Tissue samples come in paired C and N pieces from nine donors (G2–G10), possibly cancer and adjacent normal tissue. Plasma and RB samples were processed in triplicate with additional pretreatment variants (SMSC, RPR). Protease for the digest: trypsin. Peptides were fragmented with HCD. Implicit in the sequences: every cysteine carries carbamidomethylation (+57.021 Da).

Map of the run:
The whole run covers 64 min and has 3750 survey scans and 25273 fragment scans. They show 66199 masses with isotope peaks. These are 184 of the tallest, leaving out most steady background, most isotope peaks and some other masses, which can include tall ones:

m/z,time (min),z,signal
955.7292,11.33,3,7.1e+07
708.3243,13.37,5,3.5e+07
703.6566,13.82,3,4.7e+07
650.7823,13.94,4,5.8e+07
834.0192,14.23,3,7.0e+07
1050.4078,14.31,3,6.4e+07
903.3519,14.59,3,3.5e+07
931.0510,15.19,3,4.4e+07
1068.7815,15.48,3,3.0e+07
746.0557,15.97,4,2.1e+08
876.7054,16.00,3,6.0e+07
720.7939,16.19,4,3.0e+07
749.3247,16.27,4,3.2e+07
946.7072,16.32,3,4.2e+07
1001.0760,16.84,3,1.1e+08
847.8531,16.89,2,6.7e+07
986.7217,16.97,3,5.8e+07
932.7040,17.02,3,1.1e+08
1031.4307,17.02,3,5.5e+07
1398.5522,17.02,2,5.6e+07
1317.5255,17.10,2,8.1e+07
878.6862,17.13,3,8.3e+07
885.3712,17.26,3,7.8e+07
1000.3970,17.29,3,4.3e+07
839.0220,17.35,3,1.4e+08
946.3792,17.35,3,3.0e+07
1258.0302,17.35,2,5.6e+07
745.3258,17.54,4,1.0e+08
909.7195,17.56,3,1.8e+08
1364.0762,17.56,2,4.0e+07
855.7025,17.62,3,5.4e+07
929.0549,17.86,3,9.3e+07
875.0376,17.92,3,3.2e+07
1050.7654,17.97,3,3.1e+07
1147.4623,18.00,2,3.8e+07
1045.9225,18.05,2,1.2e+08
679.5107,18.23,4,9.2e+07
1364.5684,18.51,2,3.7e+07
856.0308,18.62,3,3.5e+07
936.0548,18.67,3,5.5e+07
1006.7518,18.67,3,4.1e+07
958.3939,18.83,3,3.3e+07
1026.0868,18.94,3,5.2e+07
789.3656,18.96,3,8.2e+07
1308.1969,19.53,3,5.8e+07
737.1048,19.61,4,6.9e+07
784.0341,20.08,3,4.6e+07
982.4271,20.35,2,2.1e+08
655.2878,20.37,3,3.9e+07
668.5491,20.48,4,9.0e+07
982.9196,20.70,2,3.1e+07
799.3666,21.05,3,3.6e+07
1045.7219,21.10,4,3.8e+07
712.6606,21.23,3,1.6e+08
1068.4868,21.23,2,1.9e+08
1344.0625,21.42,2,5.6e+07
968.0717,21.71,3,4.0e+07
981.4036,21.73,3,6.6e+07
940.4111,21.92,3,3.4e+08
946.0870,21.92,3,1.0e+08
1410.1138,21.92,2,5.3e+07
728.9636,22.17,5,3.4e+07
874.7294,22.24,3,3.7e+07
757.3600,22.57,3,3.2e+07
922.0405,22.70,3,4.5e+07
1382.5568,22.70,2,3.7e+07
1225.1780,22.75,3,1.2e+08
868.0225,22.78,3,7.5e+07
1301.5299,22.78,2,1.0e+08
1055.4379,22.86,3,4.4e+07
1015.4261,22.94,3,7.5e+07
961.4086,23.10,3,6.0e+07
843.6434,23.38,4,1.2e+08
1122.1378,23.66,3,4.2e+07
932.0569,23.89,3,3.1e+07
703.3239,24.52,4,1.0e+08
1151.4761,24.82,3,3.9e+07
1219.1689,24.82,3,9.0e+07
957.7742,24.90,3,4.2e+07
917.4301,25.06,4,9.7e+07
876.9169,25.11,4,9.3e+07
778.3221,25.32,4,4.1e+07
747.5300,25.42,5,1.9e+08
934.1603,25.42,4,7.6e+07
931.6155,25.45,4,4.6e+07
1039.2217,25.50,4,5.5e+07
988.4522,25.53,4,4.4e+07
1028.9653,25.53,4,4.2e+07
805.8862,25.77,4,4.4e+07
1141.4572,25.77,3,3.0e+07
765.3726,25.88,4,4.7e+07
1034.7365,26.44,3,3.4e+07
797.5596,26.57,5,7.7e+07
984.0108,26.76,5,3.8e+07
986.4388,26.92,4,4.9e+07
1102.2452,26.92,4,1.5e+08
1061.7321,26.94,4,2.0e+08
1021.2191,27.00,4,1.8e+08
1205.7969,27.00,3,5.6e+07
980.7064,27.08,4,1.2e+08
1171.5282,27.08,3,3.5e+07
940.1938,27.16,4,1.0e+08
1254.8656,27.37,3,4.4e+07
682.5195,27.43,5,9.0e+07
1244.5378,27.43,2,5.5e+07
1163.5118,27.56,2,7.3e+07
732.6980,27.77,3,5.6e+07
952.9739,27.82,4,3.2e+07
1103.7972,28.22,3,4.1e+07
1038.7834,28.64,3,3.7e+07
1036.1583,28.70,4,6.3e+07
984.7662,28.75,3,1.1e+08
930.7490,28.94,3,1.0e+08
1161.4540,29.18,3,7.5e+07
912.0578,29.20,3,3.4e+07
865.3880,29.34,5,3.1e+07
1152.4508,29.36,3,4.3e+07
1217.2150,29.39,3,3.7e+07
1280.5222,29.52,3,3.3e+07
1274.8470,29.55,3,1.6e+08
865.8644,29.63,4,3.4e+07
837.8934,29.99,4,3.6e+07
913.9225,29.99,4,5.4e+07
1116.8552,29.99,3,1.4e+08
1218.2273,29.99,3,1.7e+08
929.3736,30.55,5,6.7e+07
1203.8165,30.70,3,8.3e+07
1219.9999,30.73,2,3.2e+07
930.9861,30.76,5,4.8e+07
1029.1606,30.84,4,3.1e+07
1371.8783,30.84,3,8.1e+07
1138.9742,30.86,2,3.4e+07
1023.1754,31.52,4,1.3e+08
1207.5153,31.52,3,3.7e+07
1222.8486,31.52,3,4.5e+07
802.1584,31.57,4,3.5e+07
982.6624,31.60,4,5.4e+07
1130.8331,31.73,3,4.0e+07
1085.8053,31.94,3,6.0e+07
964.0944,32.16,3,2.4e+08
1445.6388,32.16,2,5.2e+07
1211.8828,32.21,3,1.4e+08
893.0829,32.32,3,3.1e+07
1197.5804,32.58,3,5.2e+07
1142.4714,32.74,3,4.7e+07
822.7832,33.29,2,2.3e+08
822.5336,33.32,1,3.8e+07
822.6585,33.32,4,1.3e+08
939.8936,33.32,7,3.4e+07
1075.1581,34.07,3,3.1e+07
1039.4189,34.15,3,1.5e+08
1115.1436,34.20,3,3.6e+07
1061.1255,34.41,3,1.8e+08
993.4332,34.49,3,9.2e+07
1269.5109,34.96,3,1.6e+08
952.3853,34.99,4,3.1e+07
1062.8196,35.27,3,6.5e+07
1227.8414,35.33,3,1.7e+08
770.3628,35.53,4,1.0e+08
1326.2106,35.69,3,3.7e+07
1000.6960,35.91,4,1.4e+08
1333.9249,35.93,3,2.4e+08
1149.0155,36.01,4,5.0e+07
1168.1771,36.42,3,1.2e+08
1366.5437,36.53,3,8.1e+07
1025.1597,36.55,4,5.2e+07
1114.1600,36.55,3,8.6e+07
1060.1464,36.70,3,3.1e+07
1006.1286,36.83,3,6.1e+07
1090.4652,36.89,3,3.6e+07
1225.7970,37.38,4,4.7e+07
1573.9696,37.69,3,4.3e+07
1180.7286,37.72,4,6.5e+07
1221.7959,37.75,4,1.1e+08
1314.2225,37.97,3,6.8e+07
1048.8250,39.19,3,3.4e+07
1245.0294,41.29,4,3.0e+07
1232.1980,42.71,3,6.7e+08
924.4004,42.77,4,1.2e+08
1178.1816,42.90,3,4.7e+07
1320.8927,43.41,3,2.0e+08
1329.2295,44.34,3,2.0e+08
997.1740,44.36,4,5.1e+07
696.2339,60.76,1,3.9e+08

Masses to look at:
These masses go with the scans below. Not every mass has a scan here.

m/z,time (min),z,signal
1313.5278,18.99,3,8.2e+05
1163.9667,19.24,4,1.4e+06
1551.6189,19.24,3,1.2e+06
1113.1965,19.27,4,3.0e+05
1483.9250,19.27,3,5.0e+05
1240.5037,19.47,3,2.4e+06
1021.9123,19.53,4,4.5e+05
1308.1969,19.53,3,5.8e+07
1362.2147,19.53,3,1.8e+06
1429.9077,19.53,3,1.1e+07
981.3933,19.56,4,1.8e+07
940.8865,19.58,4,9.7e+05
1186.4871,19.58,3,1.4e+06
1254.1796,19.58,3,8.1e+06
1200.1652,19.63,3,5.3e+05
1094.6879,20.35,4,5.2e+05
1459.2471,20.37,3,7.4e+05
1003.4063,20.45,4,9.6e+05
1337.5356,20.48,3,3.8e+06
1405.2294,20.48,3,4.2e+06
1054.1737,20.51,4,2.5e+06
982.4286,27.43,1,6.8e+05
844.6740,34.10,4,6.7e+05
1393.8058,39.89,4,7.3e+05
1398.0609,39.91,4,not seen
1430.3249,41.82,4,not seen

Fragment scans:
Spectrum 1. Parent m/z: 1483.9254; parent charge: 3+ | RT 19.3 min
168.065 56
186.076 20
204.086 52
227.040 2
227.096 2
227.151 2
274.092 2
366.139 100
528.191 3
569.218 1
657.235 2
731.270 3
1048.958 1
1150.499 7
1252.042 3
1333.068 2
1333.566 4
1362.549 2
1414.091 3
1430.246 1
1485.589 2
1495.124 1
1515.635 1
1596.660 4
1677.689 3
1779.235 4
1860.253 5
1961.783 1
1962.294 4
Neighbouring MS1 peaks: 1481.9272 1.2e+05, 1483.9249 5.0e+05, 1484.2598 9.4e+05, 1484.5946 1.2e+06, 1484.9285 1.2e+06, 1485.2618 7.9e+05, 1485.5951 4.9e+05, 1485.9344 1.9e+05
Fragment matches: none
Rank 1: unidentified

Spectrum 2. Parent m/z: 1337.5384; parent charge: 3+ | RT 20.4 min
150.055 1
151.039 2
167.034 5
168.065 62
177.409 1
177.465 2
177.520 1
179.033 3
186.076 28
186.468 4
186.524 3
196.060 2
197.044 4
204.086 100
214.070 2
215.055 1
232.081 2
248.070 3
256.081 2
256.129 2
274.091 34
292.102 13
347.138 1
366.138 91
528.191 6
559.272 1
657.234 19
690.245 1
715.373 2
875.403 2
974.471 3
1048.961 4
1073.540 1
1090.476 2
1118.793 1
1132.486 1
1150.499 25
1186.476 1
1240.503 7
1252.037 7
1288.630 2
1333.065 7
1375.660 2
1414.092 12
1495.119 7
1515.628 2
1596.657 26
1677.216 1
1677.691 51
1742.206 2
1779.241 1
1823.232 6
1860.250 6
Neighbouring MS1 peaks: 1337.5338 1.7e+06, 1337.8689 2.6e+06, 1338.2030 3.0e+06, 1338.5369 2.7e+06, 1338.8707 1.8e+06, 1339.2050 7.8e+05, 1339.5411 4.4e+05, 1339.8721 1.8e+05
Fragment matches:
559.272	y5
715.373	y6
875.403	y7
974.471	y8
1073.540	y9
1288.630	y11
1375.660	y12
248.070	b2
347.138	b3
168.065	oxonium HexNAc-2H2O
186.076	oxonium HexNAc-H2O
204.086	oxonium HexNAc
274.091	oxonium NeuAc-H2O
292.102	oxonium NeuAc
366.138	oxonium HexHexNAc
528.191	oxonium Hex2HexNAc
657.234	oxonium HexHexNAcNeuAc
1048.961	Y0(2+)
1150.499	Y1(2+)
1252.037	Y2(2+)
1333.065	Y3(2+)
1414.092	Y4(2+)
1495.119	Y5(2+)
Rank 1: SCVCTN[Glycan:HexNAc4Hex5NeuAc1]SSQVVCRPEEGK (prob. 90%)

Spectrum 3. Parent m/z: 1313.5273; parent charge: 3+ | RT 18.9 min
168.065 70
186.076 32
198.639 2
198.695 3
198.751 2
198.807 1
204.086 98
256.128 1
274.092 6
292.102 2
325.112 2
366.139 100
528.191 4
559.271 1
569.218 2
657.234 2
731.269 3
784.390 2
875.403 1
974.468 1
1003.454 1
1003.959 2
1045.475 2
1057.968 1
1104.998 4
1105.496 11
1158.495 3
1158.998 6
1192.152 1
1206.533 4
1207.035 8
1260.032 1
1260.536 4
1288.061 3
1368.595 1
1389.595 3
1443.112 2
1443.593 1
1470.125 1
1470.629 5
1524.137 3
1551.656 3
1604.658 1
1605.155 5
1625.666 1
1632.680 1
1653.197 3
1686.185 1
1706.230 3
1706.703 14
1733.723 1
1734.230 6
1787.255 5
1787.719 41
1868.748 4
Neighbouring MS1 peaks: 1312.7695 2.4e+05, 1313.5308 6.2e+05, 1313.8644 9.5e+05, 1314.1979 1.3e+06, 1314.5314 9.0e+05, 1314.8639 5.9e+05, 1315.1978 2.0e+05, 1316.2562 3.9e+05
Fragment matches: none
Rank 1: no reliable match

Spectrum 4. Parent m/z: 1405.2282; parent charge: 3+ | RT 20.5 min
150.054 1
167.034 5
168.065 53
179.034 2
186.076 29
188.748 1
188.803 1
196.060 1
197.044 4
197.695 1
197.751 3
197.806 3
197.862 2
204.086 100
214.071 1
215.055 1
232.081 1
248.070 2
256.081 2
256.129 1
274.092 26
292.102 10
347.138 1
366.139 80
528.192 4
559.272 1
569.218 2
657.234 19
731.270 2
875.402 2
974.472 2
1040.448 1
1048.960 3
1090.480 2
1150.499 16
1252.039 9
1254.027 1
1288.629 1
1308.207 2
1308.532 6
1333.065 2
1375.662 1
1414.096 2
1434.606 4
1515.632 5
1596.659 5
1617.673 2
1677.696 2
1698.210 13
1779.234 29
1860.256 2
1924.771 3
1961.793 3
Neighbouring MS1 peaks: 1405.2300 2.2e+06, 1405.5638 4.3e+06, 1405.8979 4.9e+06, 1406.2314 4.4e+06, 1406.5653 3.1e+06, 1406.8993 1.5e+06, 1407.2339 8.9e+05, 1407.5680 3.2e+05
Fragment matches:
559.272	y5
875.402	y7
974.472	y8
1288.629	y11
1375.662	y12
248.070	b2
347.138	b3
168.065	oxonium HexNAc-2H2O
186.076	oxonium HexNAc-H2O
204.086	oxonium HexNAc
274.092	oxonium NeuAc-H2O
292.102	oxonium NeuAc
366.139	oxonium HexHexNAc
528.192	oxonium Hex2HexNAc
657.234	oxonium HexHexNAcNeuAc
1048.960	Y0(2+)
1150.499	Y1(2+)
1252.039	Y2(2+)
1333.065	Y3(2+)
1414.096	Y4(2+)
Rank 1: SCVCTN[Glycan:HexNAc5Hex5NeuAc1]SSQVVCRPEEGK (prob. 90%)

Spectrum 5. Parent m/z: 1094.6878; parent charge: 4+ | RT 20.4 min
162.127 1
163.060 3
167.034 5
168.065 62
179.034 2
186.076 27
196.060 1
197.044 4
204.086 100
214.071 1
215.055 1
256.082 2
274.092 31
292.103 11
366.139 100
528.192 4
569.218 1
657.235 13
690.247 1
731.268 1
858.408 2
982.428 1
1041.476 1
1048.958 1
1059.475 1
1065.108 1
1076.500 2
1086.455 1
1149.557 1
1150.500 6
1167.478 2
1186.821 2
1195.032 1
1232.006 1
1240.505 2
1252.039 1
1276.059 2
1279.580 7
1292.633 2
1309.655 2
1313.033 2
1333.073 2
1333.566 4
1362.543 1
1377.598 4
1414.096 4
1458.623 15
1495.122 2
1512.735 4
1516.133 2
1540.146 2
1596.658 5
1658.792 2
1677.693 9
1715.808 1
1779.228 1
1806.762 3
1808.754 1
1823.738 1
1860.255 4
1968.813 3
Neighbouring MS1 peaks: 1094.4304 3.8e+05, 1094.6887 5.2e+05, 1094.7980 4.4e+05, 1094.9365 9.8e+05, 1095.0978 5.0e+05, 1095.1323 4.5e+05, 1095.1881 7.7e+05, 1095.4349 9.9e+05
Fragment matches: none
Rank 1: unassigned

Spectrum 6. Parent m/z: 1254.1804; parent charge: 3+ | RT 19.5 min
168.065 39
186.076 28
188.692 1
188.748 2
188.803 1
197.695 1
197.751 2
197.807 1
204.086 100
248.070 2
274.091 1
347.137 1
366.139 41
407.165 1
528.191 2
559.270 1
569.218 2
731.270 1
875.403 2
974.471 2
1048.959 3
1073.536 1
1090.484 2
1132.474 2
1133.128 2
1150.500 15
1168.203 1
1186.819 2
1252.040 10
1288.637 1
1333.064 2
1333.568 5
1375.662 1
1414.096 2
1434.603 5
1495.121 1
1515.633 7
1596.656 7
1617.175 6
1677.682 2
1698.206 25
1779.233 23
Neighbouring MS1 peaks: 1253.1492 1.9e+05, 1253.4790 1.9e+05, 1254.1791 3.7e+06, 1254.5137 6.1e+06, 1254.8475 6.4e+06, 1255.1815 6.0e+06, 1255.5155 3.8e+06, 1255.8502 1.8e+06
Fragment matches:
559.270	y5
875.403	y7
974.471	y8
1073.536	y9
1288.637	y11
1375.662	y12
248.070	b2
347.137	b3
168.065	oxonium HexNAc-2H2O
186.076	oxonium HexNAc-H2O
204.086	oxonium HexNAc
366.139	oxonium HexHexNAc
528.191	oxonium Hex2HexNAc
1048.959	Y0(2+)
1150.500	Y1(2+)
1252.040	Y2(2+)
1333.064	Y3(2+)
1414.096	Y4(2+)
1495.121	Y5(2+)
1333.568	Y3(2+) iso1
Rank 1: SCVCTN[Glycan:HexNAc5Hex4]SSQVVCRPEEGK (prob. 90%)

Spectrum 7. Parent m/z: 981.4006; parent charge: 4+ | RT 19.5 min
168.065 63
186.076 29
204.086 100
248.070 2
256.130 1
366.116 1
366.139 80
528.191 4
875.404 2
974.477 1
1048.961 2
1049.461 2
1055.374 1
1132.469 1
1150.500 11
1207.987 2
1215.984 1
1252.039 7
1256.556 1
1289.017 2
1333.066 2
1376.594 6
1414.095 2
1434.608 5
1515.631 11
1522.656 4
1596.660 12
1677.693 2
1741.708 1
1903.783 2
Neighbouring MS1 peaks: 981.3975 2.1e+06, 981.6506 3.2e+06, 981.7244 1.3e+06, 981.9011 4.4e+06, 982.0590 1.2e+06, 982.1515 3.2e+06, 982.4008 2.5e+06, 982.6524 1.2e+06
Fragment matches: none
Rank 1: unknown

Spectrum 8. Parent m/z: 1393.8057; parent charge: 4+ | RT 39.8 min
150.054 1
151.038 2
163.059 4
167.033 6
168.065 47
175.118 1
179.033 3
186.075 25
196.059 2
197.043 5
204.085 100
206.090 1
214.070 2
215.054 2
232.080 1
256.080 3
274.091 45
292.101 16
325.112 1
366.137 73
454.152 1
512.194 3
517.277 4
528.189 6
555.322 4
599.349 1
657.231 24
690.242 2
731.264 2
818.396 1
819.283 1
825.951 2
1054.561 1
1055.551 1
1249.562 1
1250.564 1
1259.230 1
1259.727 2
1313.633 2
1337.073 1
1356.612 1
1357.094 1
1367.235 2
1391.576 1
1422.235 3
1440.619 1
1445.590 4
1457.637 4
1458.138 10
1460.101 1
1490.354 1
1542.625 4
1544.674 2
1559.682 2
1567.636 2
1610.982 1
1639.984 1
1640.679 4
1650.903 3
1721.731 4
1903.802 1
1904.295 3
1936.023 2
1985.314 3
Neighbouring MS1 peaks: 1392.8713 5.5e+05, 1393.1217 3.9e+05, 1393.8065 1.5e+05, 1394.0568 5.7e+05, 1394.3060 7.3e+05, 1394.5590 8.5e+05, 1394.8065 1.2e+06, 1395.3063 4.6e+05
Fragment matches: none
Rank 1: unassigned

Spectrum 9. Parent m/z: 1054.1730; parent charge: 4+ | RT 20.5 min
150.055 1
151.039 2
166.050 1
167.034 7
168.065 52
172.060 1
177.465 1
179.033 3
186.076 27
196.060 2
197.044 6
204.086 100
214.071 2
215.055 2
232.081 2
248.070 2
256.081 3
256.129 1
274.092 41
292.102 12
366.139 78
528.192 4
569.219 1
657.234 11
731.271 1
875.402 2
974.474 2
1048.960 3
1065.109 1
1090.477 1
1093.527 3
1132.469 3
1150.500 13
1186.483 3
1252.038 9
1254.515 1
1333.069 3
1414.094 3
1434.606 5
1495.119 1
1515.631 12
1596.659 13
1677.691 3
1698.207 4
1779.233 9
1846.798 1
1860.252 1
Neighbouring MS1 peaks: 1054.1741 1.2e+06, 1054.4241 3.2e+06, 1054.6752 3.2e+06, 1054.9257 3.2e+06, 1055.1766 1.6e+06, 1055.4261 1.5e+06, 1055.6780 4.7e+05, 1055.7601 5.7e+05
Fragment matches: none
Rank 1: unidentified

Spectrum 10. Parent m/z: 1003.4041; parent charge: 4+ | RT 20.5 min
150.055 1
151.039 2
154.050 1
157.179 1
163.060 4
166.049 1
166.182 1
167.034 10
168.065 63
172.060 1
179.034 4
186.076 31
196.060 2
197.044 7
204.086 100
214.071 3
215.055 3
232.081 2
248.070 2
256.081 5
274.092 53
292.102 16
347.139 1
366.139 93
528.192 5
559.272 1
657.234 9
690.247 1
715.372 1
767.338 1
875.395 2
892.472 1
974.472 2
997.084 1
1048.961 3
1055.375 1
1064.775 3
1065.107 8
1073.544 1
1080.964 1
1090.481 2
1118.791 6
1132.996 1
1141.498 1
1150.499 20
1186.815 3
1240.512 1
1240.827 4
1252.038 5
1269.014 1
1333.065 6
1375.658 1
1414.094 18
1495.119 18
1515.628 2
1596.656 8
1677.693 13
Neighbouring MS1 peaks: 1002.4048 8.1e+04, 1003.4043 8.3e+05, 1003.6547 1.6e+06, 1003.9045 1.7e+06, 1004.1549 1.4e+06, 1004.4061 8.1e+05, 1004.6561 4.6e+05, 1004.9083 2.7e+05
Fragment matches:
559.272	y5
715.372	y6
875.395	y7
974.472	y8
1073.544	y9
1375.658	y12
248.070	b2
347.139	b3
168.065	oxonium HexNAc-2H2O
186.076	oxonium HexNAc-H2O
204.086	oxonium HexNAc
274.092	oxonium NeuAc-H2O
292.102	oxonium NeuAc
366.139	oxonium HexHexNAc
528.192	oxonium Hex2HexNAc
657.234	oxonium HexHexNAcNeuAc
767.338	Y1(3+)
997.084	Y5(3+)
1048.961	Y0(2+)
1150.499	Y1(2+)
1252.038	Y2(2+)
1333.065	Y3(2+)
1414.094	Y4(2+)
1495.119	Y5(2+)
Rank 1: SCVCTN[Glycan:HexNAc4Hex5NeuAc1]SSQVVCRPEEGK (prob. 90%)

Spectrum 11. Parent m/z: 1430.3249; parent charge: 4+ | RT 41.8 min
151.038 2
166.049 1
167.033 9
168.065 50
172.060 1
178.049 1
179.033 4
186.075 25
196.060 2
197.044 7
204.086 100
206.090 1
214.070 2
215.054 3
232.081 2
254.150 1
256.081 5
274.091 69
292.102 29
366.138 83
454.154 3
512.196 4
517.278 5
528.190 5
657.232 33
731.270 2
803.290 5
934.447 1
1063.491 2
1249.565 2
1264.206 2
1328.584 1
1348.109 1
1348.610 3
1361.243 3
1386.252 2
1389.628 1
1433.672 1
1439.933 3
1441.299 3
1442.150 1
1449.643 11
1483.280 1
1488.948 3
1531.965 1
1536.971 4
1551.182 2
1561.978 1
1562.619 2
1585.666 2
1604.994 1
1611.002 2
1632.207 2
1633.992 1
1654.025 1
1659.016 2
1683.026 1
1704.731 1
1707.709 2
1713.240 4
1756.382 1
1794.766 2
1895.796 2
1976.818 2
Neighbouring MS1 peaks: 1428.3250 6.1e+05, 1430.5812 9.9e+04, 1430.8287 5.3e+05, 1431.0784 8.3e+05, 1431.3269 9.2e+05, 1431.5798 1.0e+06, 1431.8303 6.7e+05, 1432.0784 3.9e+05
Fragment matches:
517.278	y4
934.447	y7
1063.491	y8
1249.565	y9
1433.672	y11
168.065	oxonium HexNAc-2H2O
186.075	oxonium HexNAc-H2O
204.086	oxonium HexNAc
274.091	oxonium NeuAc-H2O
292.102	oxonium NeuAc
366.138	oxonium HexHexNAc
528.190	oxonium Hex2HexNAc
657.232	oxonium HexHexNAcNeuAc
1348.109	Y0(2+)
1449.643	Y1(2+)
1551.182	Y2(2+)
1632.207	Y3(2+)
1713.240	Y4(2+)
254.150	internal-PGV
1348.610	Y0(2+) iso1
Rank 1: ELPGVCNETMMALWEECKPCLK carrying about 3023 Da of N-glycan of unsettled composition (prob. 90%)

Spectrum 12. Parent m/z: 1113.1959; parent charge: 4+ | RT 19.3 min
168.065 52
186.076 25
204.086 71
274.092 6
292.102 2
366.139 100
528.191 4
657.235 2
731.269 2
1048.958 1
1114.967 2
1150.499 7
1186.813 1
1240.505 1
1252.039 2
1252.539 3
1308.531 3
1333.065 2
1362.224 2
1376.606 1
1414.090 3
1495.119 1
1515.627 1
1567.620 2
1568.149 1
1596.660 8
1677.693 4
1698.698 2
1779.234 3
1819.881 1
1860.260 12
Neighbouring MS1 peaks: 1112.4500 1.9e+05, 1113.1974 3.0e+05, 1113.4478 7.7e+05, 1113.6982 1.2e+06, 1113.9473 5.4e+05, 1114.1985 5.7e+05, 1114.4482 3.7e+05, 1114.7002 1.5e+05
Fragment matches: none
Rank 1: no confident match

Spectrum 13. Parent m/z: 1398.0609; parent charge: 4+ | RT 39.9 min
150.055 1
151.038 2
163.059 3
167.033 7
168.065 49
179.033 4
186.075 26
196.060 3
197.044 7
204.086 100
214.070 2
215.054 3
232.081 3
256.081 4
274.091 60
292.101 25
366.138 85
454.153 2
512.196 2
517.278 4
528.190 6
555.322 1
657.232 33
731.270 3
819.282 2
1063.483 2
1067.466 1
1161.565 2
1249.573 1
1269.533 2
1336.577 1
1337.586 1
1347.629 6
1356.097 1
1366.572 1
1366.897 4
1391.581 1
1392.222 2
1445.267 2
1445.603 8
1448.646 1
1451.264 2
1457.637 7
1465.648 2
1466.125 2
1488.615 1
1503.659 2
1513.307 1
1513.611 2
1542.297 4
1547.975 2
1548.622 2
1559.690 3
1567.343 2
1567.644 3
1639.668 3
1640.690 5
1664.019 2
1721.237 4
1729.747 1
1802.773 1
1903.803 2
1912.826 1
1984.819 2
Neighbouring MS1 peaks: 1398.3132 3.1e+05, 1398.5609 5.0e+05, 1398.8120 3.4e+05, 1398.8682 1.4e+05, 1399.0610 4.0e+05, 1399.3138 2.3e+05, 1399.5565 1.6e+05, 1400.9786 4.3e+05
Fragment matches: none
Rank 1: no reliable match

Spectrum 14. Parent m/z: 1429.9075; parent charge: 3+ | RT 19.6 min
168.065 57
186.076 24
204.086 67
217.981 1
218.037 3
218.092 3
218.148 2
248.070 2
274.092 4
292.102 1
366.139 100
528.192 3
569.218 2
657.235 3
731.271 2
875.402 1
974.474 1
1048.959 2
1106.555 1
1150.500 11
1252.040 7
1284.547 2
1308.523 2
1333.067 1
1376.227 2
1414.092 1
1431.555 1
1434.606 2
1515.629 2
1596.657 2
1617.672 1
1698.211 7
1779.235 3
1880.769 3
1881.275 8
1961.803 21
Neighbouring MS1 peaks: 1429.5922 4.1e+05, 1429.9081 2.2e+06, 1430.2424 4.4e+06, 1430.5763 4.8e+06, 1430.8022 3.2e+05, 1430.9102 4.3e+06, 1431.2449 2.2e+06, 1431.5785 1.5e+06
Fragment matches: none
Rank 1: not identified

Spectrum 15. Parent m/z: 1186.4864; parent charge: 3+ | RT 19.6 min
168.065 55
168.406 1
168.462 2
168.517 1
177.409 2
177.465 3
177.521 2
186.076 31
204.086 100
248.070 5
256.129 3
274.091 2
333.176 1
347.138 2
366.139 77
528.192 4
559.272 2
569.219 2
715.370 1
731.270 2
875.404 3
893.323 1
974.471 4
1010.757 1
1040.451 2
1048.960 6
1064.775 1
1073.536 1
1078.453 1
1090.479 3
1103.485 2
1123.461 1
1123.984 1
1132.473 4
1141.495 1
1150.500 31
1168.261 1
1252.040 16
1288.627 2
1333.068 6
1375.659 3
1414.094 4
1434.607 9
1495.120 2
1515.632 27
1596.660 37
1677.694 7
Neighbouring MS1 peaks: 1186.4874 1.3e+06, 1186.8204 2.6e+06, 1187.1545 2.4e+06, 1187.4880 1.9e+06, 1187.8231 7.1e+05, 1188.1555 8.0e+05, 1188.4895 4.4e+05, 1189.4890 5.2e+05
Fragment matches:
333.176	y3
559.272	y5
715.370	y6
875.404	y7
974.471	y8
1073.536	y9
1288.627	y11
1375.659	y12
248.070	b2
347.138	b3
1123.461	b10
168.065	oxonium HexNAc-2H2O
186.076	oxonium HexNAc-H2O
204.086	oxonium HexNAc
366.139	oxonium HexHexNAc
528.192	oxonium Hex2HexNAc
1048.960	Y0(2+)
1150.500	Y1(2+)
1252.040	Y2(2+)
1333.068	Y3(2+)
1414.094	Y4(2+)
1495.120	Y5(2+)
Rank 1: SCVCTN[Glycan:HexNAc4Hex4]SSQVVCRPEEGK (prob. 90%)

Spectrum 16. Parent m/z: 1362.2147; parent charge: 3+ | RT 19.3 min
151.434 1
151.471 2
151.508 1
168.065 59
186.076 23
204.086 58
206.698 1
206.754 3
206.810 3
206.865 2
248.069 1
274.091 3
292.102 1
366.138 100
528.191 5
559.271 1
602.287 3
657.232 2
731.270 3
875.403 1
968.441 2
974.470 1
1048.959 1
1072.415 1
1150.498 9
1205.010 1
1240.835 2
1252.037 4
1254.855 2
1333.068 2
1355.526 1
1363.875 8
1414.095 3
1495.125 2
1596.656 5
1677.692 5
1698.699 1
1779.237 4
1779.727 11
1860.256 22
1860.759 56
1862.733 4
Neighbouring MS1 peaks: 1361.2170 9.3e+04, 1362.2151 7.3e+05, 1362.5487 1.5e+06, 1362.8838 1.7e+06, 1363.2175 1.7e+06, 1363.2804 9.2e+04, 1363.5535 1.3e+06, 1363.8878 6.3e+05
Fragment matches:
559.271	y5
875.403	y7
974.470	y8
248.069	b2
168.065	oxonium HexNAc-2H2O
186.076	oxonium HexNAc-H2O
204.086	oxonium HexNAc
366.138	oxonium HexHexNAc
528.191	oxonium Hex2HexNAc
1048.959	Y0(2+)
1150.498	Y1(2+)
1252.037	Y2(2+)
1333.068	Y3(2+)
1414.095	Y4(2+)
1495.125	Y5(2+)
Rank 1: SCVCTNSSQVVCRPEEGK plus an N-glycan near 1988 Da; its composition is open (prob. 90%)

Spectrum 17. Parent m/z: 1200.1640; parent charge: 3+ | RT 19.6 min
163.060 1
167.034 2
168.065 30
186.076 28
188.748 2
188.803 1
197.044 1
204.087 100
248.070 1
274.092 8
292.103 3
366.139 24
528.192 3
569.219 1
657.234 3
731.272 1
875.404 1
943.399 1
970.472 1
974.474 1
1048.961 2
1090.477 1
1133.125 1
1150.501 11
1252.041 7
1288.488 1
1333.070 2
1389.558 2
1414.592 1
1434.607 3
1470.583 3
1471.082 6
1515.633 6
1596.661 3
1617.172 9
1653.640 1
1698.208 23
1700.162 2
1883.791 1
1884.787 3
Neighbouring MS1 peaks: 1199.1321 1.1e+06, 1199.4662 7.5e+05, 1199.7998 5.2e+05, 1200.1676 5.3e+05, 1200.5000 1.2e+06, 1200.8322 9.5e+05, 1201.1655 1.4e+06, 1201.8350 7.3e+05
Fragment matches: none
Rank 1: no peptide assigned

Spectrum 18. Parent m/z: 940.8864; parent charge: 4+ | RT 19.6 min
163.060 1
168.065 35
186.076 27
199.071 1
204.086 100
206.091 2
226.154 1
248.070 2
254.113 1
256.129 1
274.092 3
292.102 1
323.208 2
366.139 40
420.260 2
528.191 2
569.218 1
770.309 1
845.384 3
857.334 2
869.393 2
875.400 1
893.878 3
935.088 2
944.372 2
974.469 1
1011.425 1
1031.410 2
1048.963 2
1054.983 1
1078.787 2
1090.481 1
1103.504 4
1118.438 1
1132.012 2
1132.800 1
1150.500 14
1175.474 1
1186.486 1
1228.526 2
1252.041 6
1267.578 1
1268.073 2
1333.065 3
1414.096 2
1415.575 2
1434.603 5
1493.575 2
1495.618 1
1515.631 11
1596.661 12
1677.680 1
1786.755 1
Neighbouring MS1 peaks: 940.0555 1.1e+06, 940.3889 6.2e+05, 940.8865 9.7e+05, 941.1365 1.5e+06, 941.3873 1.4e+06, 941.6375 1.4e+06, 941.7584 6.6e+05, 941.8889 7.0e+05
Fragment matches: none
Rank 1: no reliable match

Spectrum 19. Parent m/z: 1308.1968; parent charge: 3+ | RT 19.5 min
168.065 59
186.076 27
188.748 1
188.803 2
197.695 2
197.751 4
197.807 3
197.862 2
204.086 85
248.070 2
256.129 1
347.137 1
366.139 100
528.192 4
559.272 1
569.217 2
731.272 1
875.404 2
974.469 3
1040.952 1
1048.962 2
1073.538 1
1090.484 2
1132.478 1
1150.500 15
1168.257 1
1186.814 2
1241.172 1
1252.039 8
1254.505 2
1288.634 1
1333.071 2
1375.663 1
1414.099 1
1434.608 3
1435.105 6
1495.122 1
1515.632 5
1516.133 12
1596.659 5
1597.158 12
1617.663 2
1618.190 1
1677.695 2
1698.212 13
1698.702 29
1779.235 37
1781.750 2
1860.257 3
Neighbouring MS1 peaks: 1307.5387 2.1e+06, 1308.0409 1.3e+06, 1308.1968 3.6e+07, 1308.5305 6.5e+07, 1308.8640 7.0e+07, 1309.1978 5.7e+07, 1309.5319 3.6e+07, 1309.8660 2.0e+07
Fragment matches:
559.272	y5
875.404	y7
974.469	y8
1073.538	y9
1288.634	y11
1375.663	y12
248.070	b2
347.137	b3
168.065	oxonium HexNAc-2H2O
186.076	oxonium HexNAc-H2O
204.086	oxonium HexNAc
366.139	oxonium HexHexNAc
528.192	oxonium Hex2HexNAc
1048.962	Y0(2+)
1150.500	Y1(2+)
1252.039	Y2(2+)
1333.071	Y3(2+)
1414.099	Y4(2+)
1495.122	Y5(2+)
Rank 1: SCVCTN[Glycan:HexNAc5Hex5]SSQVVCRPEEGK (prob. 90%)

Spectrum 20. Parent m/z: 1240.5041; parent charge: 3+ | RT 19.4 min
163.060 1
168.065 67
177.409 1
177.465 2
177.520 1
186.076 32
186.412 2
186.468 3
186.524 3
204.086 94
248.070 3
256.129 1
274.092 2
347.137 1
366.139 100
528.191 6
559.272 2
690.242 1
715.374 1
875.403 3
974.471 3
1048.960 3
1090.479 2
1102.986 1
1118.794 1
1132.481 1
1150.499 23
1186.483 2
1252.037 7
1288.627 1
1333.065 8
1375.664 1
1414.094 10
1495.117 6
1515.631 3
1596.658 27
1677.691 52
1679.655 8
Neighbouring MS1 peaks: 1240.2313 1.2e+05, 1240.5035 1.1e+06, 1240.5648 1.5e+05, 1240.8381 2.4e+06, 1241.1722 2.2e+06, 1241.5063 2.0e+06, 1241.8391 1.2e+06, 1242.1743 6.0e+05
Fragment matches:
559.272	y5
715.374	y6
875.403	y7
974.471	y8
1288.627	y11
1375.664	y12
248.070	b2
347.137	b3
168.065	oxonium HexNAc-2H2O
186.076	oxonium HexNAc-H2O
204.086	oxonium HexNAc
366.139	oxonium HexHexNAc
528.191	oxonium Hex2HexNAc
1048.960	Y0(2+)
1150.499	Y1(2+)
1252.037	Y2(2+)
1333.065	Y3(2+)
1414.094	Y4(2+)
1495.117	Y5(2+)
Rank 1: SCVCTN[Glycan:HexNAc4Hex5]SSQVVCRPEEGK (prob. 90%)

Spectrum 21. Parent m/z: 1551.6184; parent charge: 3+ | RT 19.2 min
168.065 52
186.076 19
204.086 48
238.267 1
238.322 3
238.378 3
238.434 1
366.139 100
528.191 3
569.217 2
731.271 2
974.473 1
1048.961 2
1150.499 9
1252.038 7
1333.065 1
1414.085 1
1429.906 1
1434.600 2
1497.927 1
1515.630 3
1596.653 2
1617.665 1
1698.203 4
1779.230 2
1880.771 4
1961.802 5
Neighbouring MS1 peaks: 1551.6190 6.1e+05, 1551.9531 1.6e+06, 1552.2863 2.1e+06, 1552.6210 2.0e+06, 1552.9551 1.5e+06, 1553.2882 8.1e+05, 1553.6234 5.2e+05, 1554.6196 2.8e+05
Fragment matches: none
Rank 1: unidentified

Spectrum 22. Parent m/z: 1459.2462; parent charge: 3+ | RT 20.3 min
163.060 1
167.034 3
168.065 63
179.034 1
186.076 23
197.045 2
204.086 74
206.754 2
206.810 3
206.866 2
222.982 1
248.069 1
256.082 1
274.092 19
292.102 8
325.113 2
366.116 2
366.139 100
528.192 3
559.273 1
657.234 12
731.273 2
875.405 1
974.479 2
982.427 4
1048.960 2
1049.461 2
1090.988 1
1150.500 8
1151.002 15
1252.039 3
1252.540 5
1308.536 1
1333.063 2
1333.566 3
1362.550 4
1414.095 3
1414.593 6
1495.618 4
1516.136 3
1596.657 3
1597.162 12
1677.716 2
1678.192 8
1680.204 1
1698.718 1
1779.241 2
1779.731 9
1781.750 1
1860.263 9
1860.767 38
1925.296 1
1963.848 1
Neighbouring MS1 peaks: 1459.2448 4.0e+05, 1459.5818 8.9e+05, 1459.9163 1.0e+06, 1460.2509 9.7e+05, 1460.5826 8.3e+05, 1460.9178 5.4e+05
Fragment matches:
559.273	y5
875.405	y7
974.479	y8
248.069	b2
168.065	oxonium HexNAc-2H2O
186.076	oxonium HexNAc-H2O
204.086	oxonium HexNAc
274.092	oxonium NeuAc-H2O
292.102	oxonium NeuAc
366.139	oxonium HexHexNAc
528.192	oxonium Hex2HexNAc
657.234	oxonium HexHexNAcNeuAc
1048.960	Y0(2+)
1150.500	Y1(2+)
1252.039	Y2(2+)
1333.063	Y3(2+)
1414.095	Y4(2+)
1049.461	Y0(2+) iso1
1151.002	Y1(2+) iso1
1252.540	Y2(2+) iso1
1333.566	Y3(2+) iso1
1414.593	Y4(2+) iso1
Rank 1: SCVCTN[Glycan:HexNAc5Hex6NeuAc1]SSQVVCRPEEGK (prob. 90%)

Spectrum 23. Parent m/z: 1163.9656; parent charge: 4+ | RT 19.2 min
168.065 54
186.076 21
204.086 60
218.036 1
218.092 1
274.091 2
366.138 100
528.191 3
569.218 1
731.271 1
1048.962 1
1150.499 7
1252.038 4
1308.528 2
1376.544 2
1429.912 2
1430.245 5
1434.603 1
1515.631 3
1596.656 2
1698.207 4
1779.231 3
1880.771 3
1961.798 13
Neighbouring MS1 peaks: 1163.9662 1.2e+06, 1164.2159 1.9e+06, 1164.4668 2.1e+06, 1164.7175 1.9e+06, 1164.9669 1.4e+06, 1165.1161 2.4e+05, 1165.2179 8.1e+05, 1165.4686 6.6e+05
Fragment matches: none
Rank 1: unassigned

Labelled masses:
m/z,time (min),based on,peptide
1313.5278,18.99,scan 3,unassigned
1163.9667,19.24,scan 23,unassigned
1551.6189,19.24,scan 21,unassigned
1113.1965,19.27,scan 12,unassigned
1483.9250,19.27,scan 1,unassigned
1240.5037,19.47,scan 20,SCVCTN[Glycan:HexNAc4Hex5]SSQVVCRPEEGK
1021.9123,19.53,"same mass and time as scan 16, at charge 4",SCVCTNSSQVVCRPEEGK carrying about 1988 Da of N-glycan of unsettled composition
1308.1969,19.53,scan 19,SCVCTN[Glycan:HexNAc5Hex5]SSQVVCRPEEGK
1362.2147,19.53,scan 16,SCVCTNSSQVVCRPEEGK plus an N-glycan near 1988 Da; its composition is open
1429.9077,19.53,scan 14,unassigned
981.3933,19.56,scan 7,unassigned
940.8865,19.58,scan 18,unassigned
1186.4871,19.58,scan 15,SCVCTN[Glycan:HexNAc4Hex4]SSQVVCRPEEGK
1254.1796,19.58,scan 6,SCVCTN[Glycan:HexNAc5Hex4]SSQVVCRPEEGK
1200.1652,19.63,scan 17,unassigned
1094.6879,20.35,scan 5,unassigned
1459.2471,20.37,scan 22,SCVCTN[Glycan:HexNAc5Hex6NeuAc1]SSQVVCRPEEGK
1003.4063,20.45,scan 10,SCVCTN[Glycan:HexNAc4Hex5NeuAc1]SSQVVCRPEEGK
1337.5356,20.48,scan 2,SCVCTN[Glycan:HexNAc4Hex5NeuAc1]SSQVVCRPEEGK
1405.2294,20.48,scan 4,SCVCTN[Glycan:HexNAc5Hex5NeuAc1]SSQVVCRPEEGK
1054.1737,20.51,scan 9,unassigned
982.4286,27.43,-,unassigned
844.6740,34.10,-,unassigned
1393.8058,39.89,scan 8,unassigned
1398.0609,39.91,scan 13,unassigned
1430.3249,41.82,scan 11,"ELPGVCNETMMALWEECKPCLK with an N-glycan of about 3023 Da, composition not settled"